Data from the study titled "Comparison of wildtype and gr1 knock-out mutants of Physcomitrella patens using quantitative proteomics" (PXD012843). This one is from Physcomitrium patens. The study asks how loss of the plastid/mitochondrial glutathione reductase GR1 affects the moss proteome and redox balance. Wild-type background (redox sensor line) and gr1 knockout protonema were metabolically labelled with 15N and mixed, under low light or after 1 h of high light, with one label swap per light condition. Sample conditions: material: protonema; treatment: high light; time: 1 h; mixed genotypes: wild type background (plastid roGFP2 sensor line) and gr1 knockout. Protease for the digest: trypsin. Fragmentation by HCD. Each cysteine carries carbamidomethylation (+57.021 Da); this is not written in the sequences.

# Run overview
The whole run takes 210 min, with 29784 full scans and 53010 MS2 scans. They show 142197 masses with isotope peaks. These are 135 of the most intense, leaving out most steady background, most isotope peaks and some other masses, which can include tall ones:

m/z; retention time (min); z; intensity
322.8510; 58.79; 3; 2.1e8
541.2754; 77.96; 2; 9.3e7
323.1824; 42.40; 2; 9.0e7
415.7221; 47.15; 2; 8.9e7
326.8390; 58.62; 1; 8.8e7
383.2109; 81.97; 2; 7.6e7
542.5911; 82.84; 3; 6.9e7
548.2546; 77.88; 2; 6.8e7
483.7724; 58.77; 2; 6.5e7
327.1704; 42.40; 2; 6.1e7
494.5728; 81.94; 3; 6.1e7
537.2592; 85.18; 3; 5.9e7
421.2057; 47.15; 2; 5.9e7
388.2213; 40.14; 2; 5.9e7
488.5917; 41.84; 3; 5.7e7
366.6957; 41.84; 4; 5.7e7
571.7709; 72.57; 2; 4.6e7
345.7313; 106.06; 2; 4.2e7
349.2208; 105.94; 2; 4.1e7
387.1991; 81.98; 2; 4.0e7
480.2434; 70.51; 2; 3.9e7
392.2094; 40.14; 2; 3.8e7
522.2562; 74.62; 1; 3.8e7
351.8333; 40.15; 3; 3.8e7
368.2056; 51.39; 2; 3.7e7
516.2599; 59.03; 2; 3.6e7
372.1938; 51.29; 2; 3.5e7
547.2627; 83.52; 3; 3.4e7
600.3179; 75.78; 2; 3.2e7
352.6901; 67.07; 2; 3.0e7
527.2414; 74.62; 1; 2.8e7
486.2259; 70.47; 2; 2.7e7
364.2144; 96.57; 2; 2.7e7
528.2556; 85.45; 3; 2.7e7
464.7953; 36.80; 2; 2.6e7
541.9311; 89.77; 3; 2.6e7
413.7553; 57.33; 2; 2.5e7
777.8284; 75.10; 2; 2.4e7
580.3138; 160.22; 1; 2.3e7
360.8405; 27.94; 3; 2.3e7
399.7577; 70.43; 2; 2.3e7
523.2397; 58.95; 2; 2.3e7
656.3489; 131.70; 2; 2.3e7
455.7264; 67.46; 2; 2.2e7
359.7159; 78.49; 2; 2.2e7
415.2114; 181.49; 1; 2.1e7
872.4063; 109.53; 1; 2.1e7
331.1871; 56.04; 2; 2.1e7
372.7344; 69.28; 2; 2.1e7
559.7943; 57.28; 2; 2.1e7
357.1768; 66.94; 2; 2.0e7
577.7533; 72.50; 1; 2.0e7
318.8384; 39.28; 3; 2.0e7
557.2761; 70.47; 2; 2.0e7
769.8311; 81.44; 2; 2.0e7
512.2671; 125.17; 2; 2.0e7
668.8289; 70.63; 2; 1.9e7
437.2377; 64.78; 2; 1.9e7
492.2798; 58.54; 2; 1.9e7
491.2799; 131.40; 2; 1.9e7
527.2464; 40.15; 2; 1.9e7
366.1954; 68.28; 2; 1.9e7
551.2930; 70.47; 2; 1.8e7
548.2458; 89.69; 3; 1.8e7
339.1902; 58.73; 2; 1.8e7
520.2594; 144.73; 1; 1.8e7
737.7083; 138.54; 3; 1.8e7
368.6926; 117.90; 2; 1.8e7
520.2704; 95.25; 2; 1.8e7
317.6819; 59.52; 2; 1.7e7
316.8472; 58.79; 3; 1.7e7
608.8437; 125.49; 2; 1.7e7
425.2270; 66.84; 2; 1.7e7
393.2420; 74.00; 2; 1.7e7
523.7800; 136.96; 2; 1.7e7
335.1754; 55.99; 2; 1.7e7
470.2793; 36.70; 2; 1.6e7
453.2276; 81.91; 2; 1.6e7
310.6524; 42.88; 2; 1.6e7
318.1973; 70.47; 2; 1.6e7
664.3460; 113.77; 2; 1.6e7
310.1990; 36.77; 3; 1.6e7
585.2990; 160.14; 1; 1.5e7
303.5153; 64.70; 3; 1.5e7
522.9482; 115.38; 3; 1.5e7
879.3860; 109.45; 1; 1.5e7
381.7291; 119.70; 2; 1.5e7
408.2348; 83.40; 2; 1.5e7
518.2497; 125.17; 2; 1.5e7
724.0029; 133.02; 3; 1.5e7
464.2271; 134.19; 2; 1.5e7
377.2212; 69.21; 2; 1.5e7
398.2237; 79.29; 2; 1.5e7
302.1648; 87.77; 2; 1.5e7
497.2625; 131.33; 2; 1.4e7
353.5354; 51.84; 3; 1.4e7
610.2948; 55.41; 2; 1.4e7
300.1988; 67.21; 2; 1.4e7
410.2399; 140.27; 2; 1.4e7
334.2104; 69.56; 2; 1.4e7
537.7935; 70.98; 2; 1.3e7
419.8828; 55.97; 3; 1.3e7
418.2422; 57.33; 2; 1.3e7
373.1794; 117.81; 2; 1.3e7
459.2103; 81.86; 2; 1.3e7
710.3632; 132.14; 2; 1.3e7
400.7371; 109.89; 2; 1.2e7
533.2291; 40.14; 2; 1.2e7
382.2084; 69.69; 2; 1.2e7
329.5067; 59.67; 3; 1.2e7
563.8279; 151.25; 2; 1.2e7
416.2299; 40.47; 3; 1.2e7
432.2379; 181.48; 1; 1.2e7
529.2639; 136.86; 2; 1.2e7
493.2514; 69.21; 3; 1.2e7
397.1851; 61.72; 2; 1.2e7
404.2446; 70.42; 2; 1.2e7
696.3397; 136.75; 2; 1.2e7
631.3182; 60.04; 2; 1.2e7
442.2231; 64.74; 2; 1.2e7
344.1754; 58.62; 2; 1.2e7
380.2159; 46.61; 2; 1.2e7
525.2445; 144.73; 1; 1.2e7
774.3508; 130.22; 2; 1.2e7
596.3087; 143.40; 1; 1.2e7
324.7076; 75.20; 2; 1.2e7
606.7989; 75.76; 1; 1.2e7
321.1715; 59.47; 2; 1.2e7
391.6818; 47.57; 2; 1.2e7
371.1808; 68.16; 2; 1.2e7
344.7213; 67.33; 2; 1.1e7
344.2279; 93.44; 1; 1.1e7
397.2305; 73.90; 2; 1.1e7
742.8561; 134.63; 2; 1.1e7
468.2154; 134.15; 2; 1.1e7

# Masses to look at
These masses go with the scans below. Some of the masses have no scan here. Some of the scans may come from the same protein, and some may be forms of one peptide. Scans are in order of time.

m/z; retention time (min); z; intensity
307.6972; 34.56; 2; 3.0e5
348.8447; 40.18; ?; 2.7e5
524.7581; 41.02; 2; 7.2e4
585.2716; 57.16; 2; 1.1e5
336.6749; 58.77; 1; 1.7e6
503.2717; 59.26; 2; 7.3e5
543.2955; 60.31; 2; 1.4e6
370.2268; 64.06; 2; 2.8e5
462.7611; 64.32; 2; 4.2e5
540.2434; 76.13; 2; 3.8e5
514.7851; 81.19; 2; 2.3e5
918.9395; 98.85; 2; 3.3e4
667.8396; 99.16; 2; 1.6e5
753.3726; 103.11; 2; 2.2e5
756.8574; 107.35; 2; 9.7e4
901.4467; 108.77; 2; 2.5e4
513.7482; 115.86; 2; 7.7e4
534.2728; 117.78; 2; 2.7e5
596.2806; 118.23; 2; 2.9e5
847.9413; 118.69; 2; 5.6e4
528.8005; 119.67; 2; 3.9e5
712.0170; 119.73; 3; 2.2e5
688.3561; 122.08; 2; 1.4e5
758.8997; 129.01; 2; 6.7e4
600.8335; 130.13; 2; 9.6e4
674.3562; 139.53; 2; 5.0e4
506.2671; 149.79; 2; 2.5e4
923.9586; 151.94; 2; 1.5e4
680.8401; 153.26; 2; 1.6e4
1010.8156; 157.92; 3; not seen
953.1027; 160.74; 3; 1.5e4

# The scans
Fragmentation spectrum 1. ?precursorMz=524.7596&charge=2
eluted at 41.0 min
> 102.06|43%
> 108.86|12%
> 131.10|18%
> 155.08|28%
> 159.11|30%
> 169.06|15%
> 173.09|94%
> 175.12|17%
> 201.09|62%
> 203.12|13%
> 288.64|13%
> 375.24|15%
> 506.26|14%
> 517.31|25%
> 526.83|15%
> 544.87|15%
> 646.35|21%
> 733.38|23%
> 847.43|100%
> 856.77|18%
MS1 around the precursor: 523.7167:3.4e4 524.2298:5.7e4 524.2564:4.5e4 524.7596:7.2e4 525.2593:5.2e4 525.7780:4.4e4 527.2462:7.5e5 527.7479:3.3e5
Top hit: AEGGSEAASLR picked at isotope +1
Reliability: high, 99%
Protein: Band 7 domain-containing protein (LOC112291801, A0A2K1JGH9)
Peak labels:
mz,ion
102.06,imm(E)
173.09,a2
175.12,y1
201.09,b2
375.24,y3
517.31,y5
646.35,y6
733.38,y7
847.43,y9

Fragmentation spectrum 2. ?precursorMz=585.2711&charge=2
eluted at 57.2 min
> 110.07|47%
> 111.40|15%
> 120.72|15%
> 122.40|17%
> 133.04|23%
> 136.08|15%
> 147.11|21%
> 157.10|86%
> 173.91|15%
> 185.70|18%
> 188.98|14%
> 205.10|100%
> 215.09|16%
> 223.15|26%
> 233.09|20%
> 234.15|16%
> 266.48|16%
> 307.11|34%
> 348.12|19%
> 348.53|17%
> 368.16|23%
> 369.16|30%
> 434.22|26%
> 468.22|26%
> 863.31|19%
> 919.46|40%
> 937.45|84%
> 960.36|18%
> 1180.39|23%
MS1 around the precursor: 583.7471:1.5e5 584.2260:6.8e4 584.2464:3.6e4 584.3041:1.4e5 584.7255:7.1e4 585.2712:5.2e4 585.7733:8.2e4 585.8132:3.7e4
Top hit: TMDSTSLSAEK
Reliability: medium, 70%
Close rivals: none of these (very low, 30%)
Protein: Proteasome subunit alpha type (LOC112289200, A9TLU6), if the peptide is right
Peak labels:
mz,ion
147.11,y1
205.10,a2
215.09,b2-H2O
233.09,b2
348.12,b3
434.22,y4
937.45,y9

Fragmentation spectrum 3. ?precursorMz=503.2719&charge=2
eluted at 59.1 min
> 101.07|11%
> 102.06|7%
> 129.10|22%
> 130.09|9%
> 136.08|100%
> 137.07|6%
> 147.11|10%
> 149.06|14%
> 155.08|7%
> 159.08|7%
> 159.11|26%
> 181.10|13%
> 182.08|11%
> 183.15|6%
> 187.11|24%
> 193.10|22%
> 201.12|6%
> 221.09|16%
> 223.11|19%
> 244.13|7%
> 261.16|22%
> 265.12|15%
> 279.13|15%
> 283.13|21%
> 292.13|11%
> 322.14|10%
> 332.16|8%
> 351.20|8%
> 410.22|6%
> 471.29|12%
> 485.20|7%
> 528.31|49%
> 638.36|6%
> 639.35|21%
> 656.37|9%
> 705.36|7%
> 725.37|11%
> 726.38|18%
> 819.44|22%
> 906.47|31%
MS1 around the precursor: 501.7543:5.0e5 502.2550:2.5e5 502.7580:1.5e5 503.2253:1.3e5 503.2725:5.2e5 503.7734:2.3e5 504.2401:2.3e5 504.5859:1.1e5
Top hit: VSYQGPINK
Reliability: high, 99%
Protein: DUF1579 domain-containing protein (PHYPA_026103, A0A2K1IRS8)
Peak labels:
mz,ion
101.07,imm(Q)
129.10,y1-H2O
130.09,y1-NH3
136.08,imm(Y)
147.11,y1
155.08,int GP
159.11,a2
187.11,b2
244.13,y2-NH3
261.16,y2
292.13,int YQ
332.16,b3-H2O
410.22,y7 2+
471.29,y4
528.31,y5
639.35,y6-NH3
656.37,y6
819.44,y7
906.47,y8

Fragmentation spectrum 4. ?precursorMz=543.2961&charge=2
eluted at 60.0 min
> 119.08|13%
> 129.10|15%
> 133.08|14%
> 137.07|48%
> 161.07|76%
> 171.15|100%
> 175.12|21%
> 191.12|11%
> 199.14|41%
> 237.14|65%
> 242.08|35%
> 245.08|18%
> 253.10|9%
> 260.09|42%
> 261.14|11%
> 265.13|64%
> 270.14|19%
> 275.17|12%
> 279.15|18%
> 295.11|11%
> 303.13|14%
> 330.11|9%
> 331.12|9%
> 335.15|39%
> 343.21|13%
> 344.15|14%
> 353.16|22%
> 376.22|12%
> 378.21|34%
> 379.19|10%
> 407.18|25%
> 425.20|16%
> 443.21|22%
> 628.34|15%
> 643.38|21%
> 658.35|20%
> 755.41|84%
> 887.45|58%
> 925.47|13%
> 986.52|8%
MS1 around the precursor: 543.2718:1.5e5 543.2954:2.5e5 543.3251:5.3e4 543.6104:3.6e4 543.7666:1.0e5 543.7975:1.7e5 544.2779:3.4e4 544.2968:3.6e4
Top hit: VVDEVPATAGK
Reliability: high, 99%
Protein: Uncharacterized protein (PHYPA_019951, A0A2K1JDS1)
Peak labels:
mz,ion
129.10,y1-H2O
171.15,a2
199.14,b2
270.14,int PAT
275.17,y3
344.15,int VDE
376.22,y4
425.20,b4-H2O
443.21,b4
643.38,y7
887.45,y9
986.52,y10

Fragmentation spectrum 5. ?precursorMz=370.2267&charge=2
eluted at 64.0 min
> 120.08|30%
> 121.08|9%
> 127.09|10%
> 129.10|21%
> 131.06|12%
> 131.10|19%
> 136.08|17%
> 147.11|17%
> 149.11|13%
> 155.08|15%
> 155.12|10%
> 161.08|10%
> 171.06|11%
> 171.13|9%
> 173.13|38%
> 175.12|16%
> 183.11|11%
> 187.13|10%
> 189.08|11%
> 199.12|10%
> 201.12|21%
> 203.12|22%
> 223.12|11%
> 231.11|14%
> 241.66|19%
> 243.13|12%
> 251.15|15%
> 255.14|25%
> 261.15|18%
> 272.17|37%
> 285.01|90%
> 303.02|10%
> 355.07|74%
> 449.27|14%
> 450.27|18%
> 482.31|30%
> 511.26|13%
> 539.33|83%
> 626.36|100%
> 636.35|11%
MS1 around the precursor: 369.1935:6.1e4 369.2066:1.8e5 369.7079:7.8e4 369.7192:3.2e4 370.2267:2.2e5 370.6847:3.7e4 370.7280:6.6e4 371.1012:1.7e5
Top hit: LSGPLPR
Reliability: low, 50%
Close rivals: LSGPIPR (low, 50%)
The sequence fits with Ile and with Leu.
Protein: Leucine-rich repeat protein (lrrp, Q4A3U8)
Peak labels (best match):
mz,ion
127.09,int GP-CO
155.08,int GP
173.13,a2
175.12,y1
183.11,b2-H2O
201.12,b2
241.66,y4 2+
255.14,y2-NH3
272.17,y2
450.27,b5-H2O
482.31,y4
539.33,y5
626.36,y6

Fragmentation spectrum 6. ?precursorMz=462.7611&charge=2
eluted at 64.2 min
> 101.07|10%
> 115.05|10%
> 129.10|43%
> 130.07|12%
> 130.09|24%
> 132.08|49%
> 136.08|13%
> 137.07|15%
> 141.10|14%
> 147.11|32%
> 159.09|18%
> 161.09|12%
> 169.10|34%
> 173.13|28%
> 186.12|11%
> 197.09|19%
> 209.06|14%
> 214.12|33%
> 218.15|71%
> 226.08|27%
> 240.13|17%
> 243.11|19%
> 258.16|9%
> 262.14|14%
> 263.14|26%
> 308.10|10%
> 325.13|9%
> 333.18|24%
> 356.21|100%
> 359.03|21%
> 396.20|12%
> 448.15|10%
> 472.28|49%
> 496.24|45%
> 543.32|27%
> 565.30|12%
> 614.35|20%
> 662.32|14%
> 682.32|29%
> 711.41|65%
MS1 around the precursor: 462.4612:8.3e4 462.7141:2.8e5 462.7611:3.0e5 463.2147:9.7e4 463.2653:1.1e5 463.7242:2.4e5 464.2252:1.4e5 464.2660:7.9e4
Top hit: VNPAAPLDK
Reliability: high, 99%
Protein: S-(hydroxymethyl)glutathione dehydrogenase (LOC112294548, A9SCG3)
Peak labels:
mz,ion
129.10,y1-H2O
130.09,y1-NH3
147.11,y1
186.12,a2
197.09,b2-NH3
214.12,b2
240.13,int PAA
262.14,y2
356.21,y7 2+
472.28,y4
543.32,y5
565.30,int PAAPLD
614.35,y6
711.41,y7

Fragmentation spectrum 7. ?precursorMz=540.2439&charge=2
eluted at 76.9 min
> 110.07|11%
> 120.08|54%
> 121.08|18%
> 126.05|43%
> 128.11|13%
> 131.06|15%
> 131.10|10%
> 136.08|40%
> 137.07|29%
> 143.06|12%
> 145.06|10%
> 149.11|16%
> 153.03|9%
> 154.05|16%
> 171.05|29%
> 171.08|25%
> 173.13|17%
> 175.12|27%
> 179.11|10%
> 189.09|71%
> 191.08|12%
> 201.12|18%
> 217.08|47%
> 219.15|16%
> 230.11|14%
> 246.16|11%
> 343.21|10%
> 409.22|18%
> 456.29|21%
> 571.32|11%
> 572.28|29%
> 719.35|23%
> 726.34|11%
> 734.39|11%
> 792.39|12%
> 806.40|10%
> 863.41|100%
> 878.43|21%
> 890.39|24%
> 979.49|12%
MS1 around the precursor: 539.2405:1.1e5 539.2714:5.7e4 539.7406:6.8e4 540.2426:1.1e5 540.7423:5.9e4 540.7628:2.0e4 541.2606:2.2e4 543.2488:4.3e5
Top hit: SEGSFYYAR
Reliability: high, 99%
Protein: DUF1579 domain-containing protein (PHYPA_026103, A0A2K1IRS8)
Peak labels:
mz,ion
120.08,imm(F)
136.08,imm(Y)
145.06,int GS
175.12,y1
189.09,a2
217.08,b2
246.16,y2
409.22,y3
572.28,y4
719.35,y5
863.41,y7

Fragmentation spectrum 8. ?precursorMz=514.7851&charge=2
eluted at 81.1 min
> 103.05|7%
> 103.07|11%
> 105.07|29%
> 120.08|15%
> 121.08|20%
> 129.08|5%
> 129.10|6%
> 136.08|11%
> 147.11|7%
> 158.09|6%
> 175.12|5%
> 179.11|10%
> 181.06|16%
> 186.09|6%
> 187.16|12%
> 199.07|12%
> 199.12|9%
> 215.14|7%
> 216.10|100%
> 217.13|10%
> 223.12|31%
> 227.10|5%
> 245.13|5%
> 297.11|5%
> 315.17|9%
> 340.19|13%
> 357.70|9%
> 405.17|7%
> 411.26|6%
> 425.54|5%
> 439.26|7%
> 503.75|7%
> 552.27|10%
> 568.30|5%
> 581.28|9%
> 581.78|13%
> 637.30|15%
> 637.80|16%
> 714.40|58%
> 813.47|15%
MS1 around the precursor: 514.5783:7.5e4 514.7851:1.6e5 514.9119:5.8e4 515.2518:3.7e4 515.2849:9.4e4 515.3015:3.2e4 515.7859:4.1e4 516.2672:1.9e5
Top hit: SQVPELVEK
Reliability: fairly high, 90%
Protein: S-(hydroxymethyl)glutathione dehydrogenase (LOC112294548, A9SCG3)
Peak labels:
mz,ion
129.10,y1-H2O
147.11,y1
199.07,b2-NH3
216.10,b2
315.17,b3
340.19,int PEL
357.70,y6 2+
439.26,int VPEL
568.30,int PELVE
714.40,y6
813.47,y7

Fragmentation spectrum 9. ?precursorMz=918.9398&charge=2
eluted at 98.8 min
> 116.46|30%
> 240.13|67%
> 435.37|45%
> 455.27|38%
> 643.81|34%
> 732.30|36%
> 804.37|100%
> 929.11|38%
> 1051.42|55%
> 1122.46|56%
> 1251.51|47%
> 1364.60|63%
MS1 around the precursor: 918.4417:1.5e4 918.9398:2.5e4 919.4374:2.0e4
Top hit: VTGITIEASCPTCGGGQK picked at isotope +1
Reliability: fairly high, 90%
Protein: Leucine-rich repeat protein (lrrp, Q4A3U8)
Peak labels:
mz,ion
240.13,b3-H2O
804.37,y8
1051.42,y10
1122.46,y11
1251.51,y12
1364.60,y13

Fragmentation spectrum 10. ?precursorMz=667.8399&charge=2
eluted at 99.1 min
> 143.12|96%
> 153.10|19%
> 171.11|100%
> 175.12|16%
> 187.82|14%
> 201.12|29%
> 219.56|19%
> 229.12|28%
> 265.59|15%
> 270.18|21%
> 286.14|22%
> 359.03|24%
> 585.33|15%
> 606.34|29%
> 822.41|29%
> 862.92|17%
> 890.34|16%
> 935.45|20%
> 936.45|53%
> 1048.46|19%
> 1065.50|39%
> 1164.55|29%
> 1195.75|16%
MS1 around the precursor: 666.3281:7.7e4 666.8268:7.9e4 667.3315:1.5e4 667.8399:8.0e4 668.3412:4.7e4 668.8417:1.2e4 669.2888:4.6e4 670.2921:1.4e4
Top hit: AVVENTDAVFNR
Reliability: high, 99%
Protein: Sucrose-phosphatase (LOC112275244, Q45FX0)
Peak labels:
mz,ion
143.12,a2
171.11,b2
175.12,y1
201.12,int VE-CO
229.12,int VE
270.18,b3
286.14,int DAV
606.34,y5
822.41,y7
936.45,y8
1048.46,y9-NH3
1065.50,y9
1164.55,y10

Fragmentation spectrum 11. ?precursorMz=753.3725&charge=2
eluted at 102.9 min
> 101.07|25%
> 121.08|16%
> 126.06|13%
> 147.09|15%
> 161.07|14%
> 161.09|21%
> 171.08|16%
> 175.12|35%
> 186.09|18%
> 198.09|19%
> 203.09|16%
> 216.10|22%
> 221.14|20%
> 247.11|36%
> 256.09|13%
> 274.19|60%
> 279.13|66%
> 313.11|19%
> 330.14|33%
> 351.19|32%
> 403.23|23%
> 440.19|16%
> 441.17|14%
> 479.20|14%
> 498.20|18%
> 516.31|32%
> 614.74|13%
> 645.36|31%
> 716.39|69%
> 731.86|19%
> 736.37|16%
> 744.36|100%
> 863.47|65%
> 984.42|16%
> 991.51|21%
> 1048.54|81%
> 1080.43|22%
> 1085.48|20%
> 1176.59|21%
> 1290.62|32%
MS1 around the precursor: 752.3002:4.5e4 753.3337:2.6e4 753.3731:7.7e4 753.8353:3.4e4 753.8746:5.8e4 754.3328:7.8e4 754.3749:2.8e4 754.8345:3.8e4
Top hit: QSGGQGQFAEIEVR
Reliability: high, 99%
Protein: Elongation factor G, chloroplastic (LOC112289622, A0A2K1JQF3)
Peak labels:
mz,ion
101.07,a1
175.12,y1
186.09,int GQ
198.09,b2-H2O
216.10,b2
256.09,b3-NH3
274.19,y2
313.11,b4-NH3
330.14,b4
403.23,y3
440.19,b5-H2O
441.17,b5-NH3
498.20,b6-NH3
516.31,y4
645.36,y5
716.39,y6
744.36,parent-H2O 2+
863.47,y7
991.51,y8
1048.54,y9
1085.48,b11-H2O
1176.59,y10
1290.62,y12

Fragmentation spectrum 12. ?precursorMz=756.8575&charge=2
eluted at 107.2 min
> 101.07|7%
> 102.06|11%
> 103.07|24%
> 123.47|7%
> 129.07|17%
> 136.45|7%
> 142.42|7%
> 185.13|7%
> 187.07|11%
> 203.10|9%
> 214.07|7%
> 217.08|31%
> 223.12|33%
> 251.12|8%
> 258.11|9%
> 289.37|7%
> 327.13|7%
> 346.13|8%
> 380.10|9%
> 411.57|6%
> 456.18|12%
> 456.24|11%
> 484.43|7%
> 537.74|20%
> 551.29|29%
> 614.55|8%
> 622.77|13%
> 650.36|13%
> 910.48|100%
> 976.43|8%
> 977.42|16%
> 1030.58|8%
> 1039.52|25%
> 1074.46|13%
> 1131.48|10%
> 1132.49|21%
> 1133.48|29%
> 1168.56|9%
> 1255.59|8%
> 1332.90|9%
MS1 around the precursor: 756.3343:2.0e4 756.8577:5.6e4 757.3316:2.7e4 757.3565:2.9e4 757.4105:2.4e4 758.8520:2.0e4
Top hit: AGESEEPYVFQTR
Reliability: fairly high, 90%
Protein: SGT1-like protein (LOC112275288, A0A2K1IN92)
Peak labels:
mz,ion
101.07,a2
102.06,imm(E)
129.07,b2
258.11,b3
327.13,b4-H2O
346.13,int ESE
456.18,b5-H2O
551.29,y4
650.36,y5
910.48,y7
1039.52,y8
1168.56,y9
1255.59,y10

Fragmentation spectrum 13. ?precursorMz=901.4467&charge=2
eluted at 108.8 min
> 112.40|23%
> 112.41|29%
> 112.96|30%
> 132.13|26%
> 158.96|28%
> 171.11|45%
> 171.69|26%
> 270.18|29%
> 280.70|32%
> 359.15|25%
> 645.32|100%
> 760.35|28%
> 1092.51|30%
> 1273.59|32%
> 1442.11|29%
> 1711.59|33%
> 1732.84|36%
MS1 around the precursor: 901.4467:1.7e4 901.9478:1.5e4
Top hit: VAVASTGDELVDPQDGTK
Reliability: fairly high, 90%
Protein: Molybdopterin biosynthesis protein CNX1 (LOC112291560, A0A2K1JGA1)
Peak labels:
mz,ion
171.11,b2
270.18,b3
645.32,y6
760.35,y7
1273.59,y12

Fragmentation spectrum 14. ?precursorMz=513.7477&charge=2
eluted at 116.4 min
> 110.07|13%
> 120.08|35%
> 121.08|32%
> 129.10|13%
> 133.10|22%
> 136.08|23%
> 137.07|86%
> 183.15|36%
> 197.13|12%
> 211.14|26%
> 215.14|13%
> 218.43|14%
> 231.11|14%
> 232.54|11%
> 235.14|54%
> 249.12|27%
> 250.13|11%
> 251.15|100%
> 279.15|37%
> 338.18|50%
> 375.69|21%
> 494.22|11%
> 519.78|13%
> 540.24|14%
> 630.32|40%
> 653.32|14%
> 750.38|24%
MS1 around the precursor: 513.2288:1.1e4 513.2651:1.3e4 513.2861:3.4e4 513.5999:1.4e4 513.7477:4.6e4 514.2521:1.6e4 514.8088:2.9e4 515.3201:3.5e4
Top hit: EFPLSDYR
Reliability: fairly high, 85%
Close rivals: none of these (very low, 15%)
Protein: Elongation factor G, chloroplastic (LOC112289622, A0A2K1JQF3)
Peak labels:
mz,ion
120.08,imm(F)
136.08,imm(Y)
249.12,a2
338.18,y2
375.69,y6 2+
540.24,y4
653.32,y5
750.38,y6

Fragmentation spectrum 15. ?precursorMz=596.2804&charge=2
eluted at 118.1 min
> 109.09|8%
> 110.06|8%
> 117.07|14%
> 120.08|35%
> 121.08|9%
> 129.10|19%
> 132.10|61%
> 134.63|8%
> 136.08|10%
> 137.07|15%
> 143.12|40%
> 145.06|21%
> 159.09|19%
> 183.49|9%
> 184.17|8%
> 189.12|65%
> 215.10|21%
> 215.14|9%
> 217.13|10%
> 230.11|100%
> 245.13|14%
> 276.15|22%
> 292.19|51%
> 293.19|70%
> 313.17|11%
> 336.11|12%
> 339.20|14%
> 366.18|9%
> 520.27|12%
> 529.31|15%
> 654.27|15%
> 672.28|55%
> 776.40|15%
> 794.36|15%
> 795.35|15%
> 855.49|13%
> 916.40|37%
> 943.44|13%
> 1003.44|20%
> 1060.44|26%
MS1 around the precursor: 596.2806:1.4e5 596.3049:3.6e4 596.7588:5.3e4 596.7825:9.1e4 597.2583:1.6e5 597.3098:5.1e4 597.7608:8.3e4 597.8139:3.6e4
Top hit: KPSDDEPFSGL
Reliability: medium, 75%
Close rivals: none of these (very low, 25%)
Protein: Elongation factor G, chloroplastic (LOC112289622, A0A2K1JQF3), if the peptide is right
Peak labels:
mz,ion
120.08,imm(F)
132.10,y1
189.12,y2
276.15,y3
520.27,y5
654.27,b6-H2O
672.28,b6
916.40,b8
1003.44,b9
1060.44,b10

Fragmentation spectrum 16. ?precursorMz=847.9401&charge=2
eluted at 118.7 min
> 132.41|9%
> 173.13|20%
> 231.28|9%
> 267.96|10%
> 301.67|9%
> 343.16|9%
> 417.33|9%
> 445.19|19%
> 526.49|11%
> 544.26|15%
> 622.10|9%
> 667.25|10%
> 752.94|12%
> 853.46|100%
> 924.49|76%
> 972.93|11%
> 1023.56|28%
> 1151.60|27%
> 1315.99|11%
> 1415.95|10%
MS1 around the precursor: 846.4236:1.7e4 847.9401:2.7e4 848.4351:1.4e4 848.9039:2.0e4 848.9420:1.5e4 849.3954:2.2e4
Top hit: SIEDVQVAPPQAGEVR
Reliability: fairly high, 90%
Protein: S-(hydroxymethyl)glutathione dehydrogenase (LOC112294548, A9SCG3)
Peak labels:
mz,ion
173.13,a2
445.19,b4
544.26,b5
853.46,y8
924.49,y9
1023.56,y10
1151.60,y11

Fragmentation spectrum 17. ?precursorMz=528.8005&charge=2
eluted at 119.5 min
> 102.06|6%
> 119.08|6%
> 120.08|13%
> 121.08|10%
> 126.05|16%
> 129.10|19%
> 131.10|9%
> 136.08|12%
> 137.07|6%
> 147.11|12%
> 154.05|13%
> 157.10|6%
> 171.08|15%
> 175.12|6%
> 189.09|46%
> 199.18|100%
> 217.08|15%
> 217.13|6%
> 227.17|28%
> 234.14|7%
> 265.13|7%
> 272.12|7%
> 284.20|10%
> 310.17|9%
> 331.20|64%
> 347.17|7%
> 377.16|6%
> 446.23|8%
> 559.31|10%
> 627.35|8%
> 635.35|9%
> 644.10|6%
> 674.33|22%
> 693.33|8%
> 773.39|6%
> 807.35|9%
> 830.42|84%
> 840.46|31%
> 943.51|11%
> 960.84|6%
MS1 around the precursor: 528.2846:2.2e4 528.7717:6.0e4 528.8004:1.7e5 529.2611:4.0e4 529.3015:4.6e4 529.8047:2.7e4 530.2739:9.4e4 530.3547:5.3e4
Top hit: IIGVDIDPSK
Reliability: high, 99%
Protein: S-(hydroxymethyl)glutathione dehydrogenase (LOC112294548, A9SCG3)
Peak labels:
mz,ion
129.10,y1-H2O
147.11,y1
157.10,int GV
199.18,a2
227.17,b2
234.14,y2
272.12,int GVD
284.20,b3
331.20,y3
446.23,y4
559.31,y5
674.33,y6
773.39,y7
830.42,y8
943.51,y9

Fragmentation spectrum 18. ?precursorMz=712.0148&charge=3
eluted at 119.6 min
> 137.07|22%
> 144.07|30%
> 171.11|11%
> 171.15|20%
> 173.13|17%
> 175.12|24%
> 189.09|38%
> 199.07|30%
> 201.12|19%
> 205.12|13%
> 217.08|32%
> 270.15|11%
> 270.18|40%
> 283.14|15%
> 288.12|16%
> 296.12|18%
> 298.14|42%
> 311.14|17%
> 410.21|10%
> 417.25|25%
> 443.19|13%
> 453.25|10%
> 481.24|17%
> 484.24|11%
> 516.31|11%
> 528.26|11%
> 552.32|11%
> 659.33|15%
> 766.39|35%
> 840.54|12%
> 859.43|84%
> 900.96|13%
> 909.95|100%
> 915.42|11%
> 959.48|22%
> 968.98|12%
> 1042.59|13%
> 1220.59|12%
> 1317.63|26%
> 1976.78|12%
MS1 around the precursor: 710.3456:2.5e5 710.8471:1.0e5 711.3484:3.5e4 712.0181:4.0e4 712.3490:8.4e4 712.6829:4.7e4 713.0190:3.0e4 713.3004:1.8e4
Top hit: DTVTGETLCDSDKPVVLER
Reliability: high, 99%
Protein: Elongation factor G, chloroplastic (LOC112289622, A0A2K1JQF3)
Peak labels:
mz,ion
173.13,int TV-CO
175.12,y1
189.09,a2
199.07,b2-H2O
201.12,int TV
217.08,b2
288.12,int TGE
298.14,b3-H2O
417.25,y3
516.31,y4
659.33,y11 2+
766.39,y13 2+
840.54,y7
859.43,y15 2+
909.95,y16 2+
959.48,y17 2+
1042.59,y9
1317.63,y11

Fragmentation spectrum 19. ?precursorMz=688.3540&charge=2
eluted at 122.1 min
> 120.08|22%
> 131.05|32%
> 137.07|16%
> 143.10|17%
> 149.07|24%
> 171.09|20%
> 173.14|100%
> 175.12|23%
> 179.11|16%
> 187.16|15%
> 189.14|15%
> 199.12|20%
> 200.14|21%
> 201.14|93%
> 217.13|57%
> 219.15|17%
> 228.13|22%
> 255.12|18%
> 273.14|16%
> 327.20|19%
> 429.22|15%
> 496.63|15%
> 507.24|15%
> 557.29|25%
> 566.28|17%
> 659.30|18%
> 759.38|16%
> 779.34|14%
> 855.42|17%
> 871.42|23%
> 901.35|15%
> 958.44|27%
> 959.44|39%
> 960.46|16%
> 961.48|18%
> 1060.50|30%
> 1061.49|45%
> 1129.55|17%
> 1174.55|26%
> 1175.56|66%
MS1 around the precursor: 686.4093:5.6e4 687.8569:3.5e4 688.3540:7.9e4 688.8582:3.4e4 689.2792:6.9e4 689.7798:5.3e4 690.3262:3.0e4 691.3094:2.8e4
Top hit: no peptide assigned

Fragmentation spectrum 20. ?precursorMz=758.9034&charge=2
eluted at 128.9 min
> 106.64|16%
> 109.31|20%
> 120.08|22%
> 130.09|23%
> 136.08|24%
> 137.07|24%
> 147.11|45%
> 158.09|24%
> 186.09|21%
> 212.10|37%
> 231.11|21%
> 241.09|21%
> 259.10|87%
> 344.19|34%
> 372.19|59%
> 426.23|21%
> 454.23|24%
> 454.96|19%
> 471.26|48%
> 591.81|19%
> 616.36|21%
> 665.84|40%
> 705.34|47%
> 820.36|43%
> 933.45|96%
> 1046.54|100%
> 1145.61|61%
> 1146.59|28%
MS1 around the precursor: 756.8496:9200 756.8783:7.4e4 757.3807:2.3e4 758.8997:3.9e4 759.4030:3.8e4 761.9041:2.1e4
Top hit: unknown

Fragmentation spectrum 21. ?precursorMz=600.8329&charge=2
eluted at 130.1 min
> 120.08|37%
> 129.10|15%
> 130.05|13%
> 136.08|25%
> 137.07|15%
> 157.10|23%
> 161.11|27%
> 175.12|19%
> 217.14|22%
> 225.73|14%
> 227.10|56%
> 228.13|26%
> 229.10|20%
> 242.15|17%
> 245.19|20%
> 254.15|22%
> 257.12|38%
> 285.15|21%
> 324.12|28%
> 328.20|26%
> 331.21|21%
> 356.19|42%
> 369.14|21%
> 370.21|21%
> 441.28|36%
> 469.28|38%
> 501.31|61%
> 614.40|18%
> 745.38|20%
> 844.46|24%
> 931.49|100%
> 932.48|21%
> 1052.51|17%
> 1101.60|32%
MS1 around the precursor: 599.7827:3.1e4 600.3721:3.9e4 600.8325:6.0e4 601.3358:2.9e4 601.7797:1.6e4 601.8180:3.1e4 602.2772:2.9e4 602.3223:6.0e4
Top hit: VGLSDDLAVGVR
Reliability: high, 99%
Protein: MHD domain-containing protein (LOC112286228, A9SLC0)
Peak labels:
mz,ion
129.10,a2
157.10,b2
175.12,y1
228.13,int AVG
331.21,y3
501.31,y5
614.40,y6
844.46,y8
931.49,y9
1101.60,y11

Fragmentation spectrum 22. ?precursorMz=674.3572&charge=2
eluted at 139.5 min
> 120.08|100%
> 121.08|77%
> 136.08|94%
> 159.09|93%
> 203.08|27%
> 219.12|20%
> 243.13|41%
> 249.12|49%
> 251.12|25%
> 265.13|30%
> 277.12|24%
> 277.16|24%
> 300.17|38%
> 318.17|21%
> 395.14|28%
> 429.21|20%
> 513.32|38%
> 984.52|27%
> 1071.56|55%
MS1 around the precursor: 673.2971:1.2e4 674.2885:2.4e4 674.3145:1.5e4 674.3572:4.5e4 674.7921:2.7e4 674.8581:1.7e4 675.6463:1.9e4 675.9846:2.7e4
Top hit: YLSGWVEPQLR
Reliability: medium, 80%
Close rivals: none of these (very low, 20%)
Protein: Molybdopterin biosynthesis protein CNX1 (LOC112291560, A0A2K1JGA1), if the peptide is right
Peak labels:
mz,ion
136.08,imm(Y)
159.09,imm(W)
277.16,b2
513.32,y4
984.52,y8
1071.56,y9

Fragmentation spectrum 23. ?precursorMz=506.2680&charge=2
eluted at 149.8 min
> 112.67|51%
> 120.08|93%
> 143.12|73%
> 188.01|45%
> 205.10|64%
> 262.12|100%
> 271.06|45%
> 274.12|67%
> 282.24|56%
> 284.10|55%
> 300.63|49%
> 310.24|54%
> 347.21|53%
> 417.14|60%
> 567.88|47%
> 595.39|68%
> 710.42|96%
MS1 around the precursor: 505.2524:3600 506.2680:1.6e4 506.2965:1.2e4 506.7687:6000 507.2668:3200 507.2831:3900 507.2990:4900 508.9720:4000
Top hit: DWDLLPPR
Reliability: low, 45%
Close rivals: none of these (low, 55%)
Protein: Calreticulin (LOC112294652, A9SCB3), if the peptide is right
Peak labels:
mz,ion
274.12,a2
284.10,b2-H2O
417.14,b3
595.39,y5
710.42,y6

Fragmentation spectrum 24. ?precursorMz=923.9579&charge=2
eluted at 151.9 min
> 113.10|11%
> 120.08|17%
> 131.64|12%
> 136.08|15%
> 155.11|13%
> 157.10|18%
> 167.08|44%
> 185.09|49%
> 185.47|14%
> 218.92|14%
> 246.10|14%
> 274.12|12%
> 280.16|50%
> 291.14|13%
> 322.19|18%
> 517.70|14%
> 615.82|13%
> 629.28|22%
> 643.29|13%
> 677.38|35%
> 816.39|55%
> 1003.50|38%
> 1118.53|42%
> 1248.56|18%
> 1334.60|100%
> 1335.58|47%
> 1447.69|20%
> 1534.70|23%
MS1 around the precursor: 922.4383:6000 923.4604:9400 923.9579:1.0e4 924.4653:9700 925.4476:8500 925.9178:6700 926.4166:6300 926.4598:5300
Top hit: unassigned

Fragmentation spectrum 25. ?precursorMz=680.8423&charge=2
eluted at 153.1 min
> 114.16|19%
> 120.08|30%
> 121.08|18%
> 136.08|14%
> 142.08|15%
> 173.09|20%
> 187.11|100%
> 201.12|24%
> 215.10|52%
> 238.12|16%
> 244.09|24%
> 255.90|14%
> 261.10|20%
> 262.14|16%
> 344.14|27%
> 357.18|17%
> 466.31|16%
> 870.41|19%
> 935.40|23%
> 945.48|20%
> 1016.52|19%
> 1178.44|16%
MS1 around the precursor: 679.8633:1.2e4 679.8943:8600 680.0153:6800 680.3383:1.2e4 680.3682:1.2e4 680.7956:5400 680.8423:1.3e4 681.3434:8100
Top hit: DVEAEVNDILDK picked at isotope +1
Reliability: medium, 75%
Close rivals: none of these (very low, 25%)
Protein: Molybdopterin biosynthesis protein CNX1 (LOC112291560, A0A2K1JGA1), if the peptide is right
Peak labels:
mz,ion
187.11,a2
215.10,b2
262.14,y2
344.14,b3
945.48,y8
1016.52,y9

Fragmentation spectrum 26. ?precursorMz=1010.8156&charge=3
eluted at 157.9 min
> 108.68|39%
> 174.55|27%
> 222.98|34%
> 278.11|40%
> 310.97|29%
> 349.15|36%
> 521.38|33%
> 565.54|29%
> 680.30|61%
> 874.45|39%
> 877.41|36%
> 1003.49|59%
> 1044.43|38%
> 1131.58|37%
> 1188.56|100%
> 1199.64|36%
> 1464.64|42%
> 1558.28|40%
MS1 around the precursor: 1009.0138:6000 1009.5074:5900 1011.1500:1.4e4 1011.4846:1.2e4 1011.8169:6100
Top hit: GYGAPYAYGPGVGSTTTELGQEADIVEEAK
Reliability: low, 60%
Close rivals: none of these (low, 40%)
Protein: Uncharacterized protein (LOC112276016, A0A2K1IIY7), if the peptide is right
Peak labels:
mz,ion
278.11,b3
349.15,b4
680.30,b7
874.45,y8
1003.49,y9
1188.56,y11

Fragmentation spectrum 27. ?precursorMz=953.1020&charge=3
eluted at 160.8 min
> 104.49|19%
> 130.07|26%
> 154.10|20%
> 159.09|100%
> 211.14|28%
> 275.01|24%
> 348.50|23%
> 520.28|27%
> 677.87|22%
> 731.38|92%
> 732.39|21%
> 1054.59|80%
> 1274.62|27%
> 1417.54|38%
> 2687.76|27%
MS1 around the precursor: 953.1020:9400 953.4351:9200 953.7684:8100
Top hit: KPEEWDDESDGEWEAPLIPNPEFK
Reliability: low, 60%
Close rivals: none of these (low, 40%)
Protein: Calreticulin (LOC112294652, A9SCB3), if the peptide is right
Peak labels:
mz,ion
159.09,imm(W)
211.14,int PL
520.28,y4
731.38,y6
1054.59,y9
1417.54,b12

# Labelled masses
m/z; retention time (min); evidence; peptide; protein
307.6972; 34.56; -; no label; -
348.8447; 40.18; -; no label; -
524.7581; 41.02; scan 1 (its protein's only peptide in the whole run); AEGGSEAASLR picked at isotope +1; Band 7 domain-containing protein (A0A2K1JGH9) (rests on one peptide)
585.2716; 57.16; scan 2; TMDSTSLSAEK (uncertain); Proteasome subunit alpha type (A9TLU6), if the peptide is right
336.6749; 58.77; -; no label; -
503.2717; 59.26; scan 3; VSYQGPINK; DUF1579 domain-containing protein (A0A2K1IRS8)
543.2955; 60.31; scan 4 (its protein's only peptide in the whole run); VVDEVPATAGK; Uncharacterized protein (A0A2K1JDS1) (rests on one peptide)
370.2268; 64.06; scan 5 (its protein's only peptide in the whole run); LSGPLPR (I or L uncertain); lrrp (rests on one peptide)
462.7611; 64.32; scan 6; VNPAAPLDK; S-(hydroxymethyl)glutathione dehydrogenase (A9SCG3)
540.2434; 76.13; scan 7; SEGSFYYAR; DUF1579 domain-containing protein (A0A2K1IRS8)
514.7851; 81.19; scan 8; SQVPELVEK; S-(hydroxymethyl)glutathione dehydrogenase (A9SCG3)
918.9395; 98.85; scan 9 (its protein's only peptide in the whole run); VTGITIEASCPTCGGGQK picked at isotope +1; lrrp (rests on one peptide)
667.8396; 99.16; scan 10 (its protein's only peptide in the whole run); AVVENTDAVFNR; Sucrose-phosphatase (Q45FX0) (rests on one peptide)
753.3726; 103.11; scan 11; QSGGQGQFAEIEVR; Elongation factor G, chloroplastic (A0A2K1JQF3)
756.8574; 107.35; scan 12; AGESEEPYVFQTR; SGT1-like protein (A0A2K1IN92)
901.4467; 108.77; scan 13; VAVASTGDELVDPQDGTK; Molybdopterin biosynthesis protein CNX1 (A0A2K1JGA1)
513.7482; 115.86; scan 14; EFPLSDYR; Elongation factor G, chloroplastic (A0A2K1JQF3)
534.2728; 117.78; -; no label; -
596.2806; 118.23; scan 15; KPSDDEPFSGL (uncertain); Elongation factor G, chloroplastic (A0A2K1JQF3), if the peptide is right
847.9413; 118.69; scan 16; SIEDVQVAPPQAGEVR; S-(hydroxymethyl)glutathione dehydrogenase (A9SCG3)
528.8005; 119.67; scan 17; IIGVDIDPSK; S-(hydroxymethyl)glutathione dehydrogenase (A9SCG3)
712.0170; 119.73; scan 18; DTVTGETLCDSDKPVVLER; Elongation factor G, chloroplastic (A0A2K1JQF3)
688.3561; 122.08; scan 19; no label; -
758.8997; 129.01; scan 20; no label; -
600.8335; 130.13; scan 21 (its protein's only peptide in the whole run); VGLSDDLAVGVR; MHD domain-containing protein (A9SLC0) (rests on one peptide)
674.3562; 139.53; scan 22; YLSGWVEPQLR (uncertain); Molybdopterin biosynthesis protein CNX1 (A0A2K1JGA1), if the peptide is right
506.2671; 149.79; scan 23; DWDLLPPR (only a guess); Calreticulin (A9SCB3), if the peptide is right
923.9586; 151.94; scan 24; no label; -
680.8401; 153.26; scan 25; DVEAEVNDILDK picked at isotope +1 (uncertain); Molybdopterin biosynthesis protein CNX1 (A0A2K1JGA1), if the peptide is right
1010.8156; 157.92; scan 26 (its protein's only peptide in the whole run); GYGAPYAYGPGVGSTTTELGQEADIVEEAK (uncertain); Uncharacterized protein (A0A2K1IIY7), if the peptide is right (rests on one peptide)
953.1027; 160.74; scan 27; KPEEWDDESDGEWEAPLIPNPEFK (uncertain); Calreticulin (A9SCB3), if the peptide is right

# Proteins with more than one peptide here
- Scans 3 and 7: 2 peptides of DUF1579 domain-containing protein (PHYPA_026103, A0A2K1IRS8). These scans cover residues 37-45 and 52-60 of its 109 residues.
- Scans 5 and 9: 2 peptides of Leucine-rich repeat protein (lrrp, Q4A3U8). These scans cover residues 78-95 and 298-304 of its 404 residues.
- Scans 6, 8, 16 and 17: 4 peptides of S-(hydroxymethyl)glutathione dehydrogenase (LOC112294548, A9SCG3). These scans cover residues 23-38, 163-171, 222-231 and 329-337 of its 380 residues.
- Scans 11, 14 and 18: 3 peptides of Elongation factor G, chloroplastic (LOC112289622, A0A2K1JQF3). These scans cover residues 93-100, 472-490 and 589-602 of its 786 residues. Scan 15 may belong here too.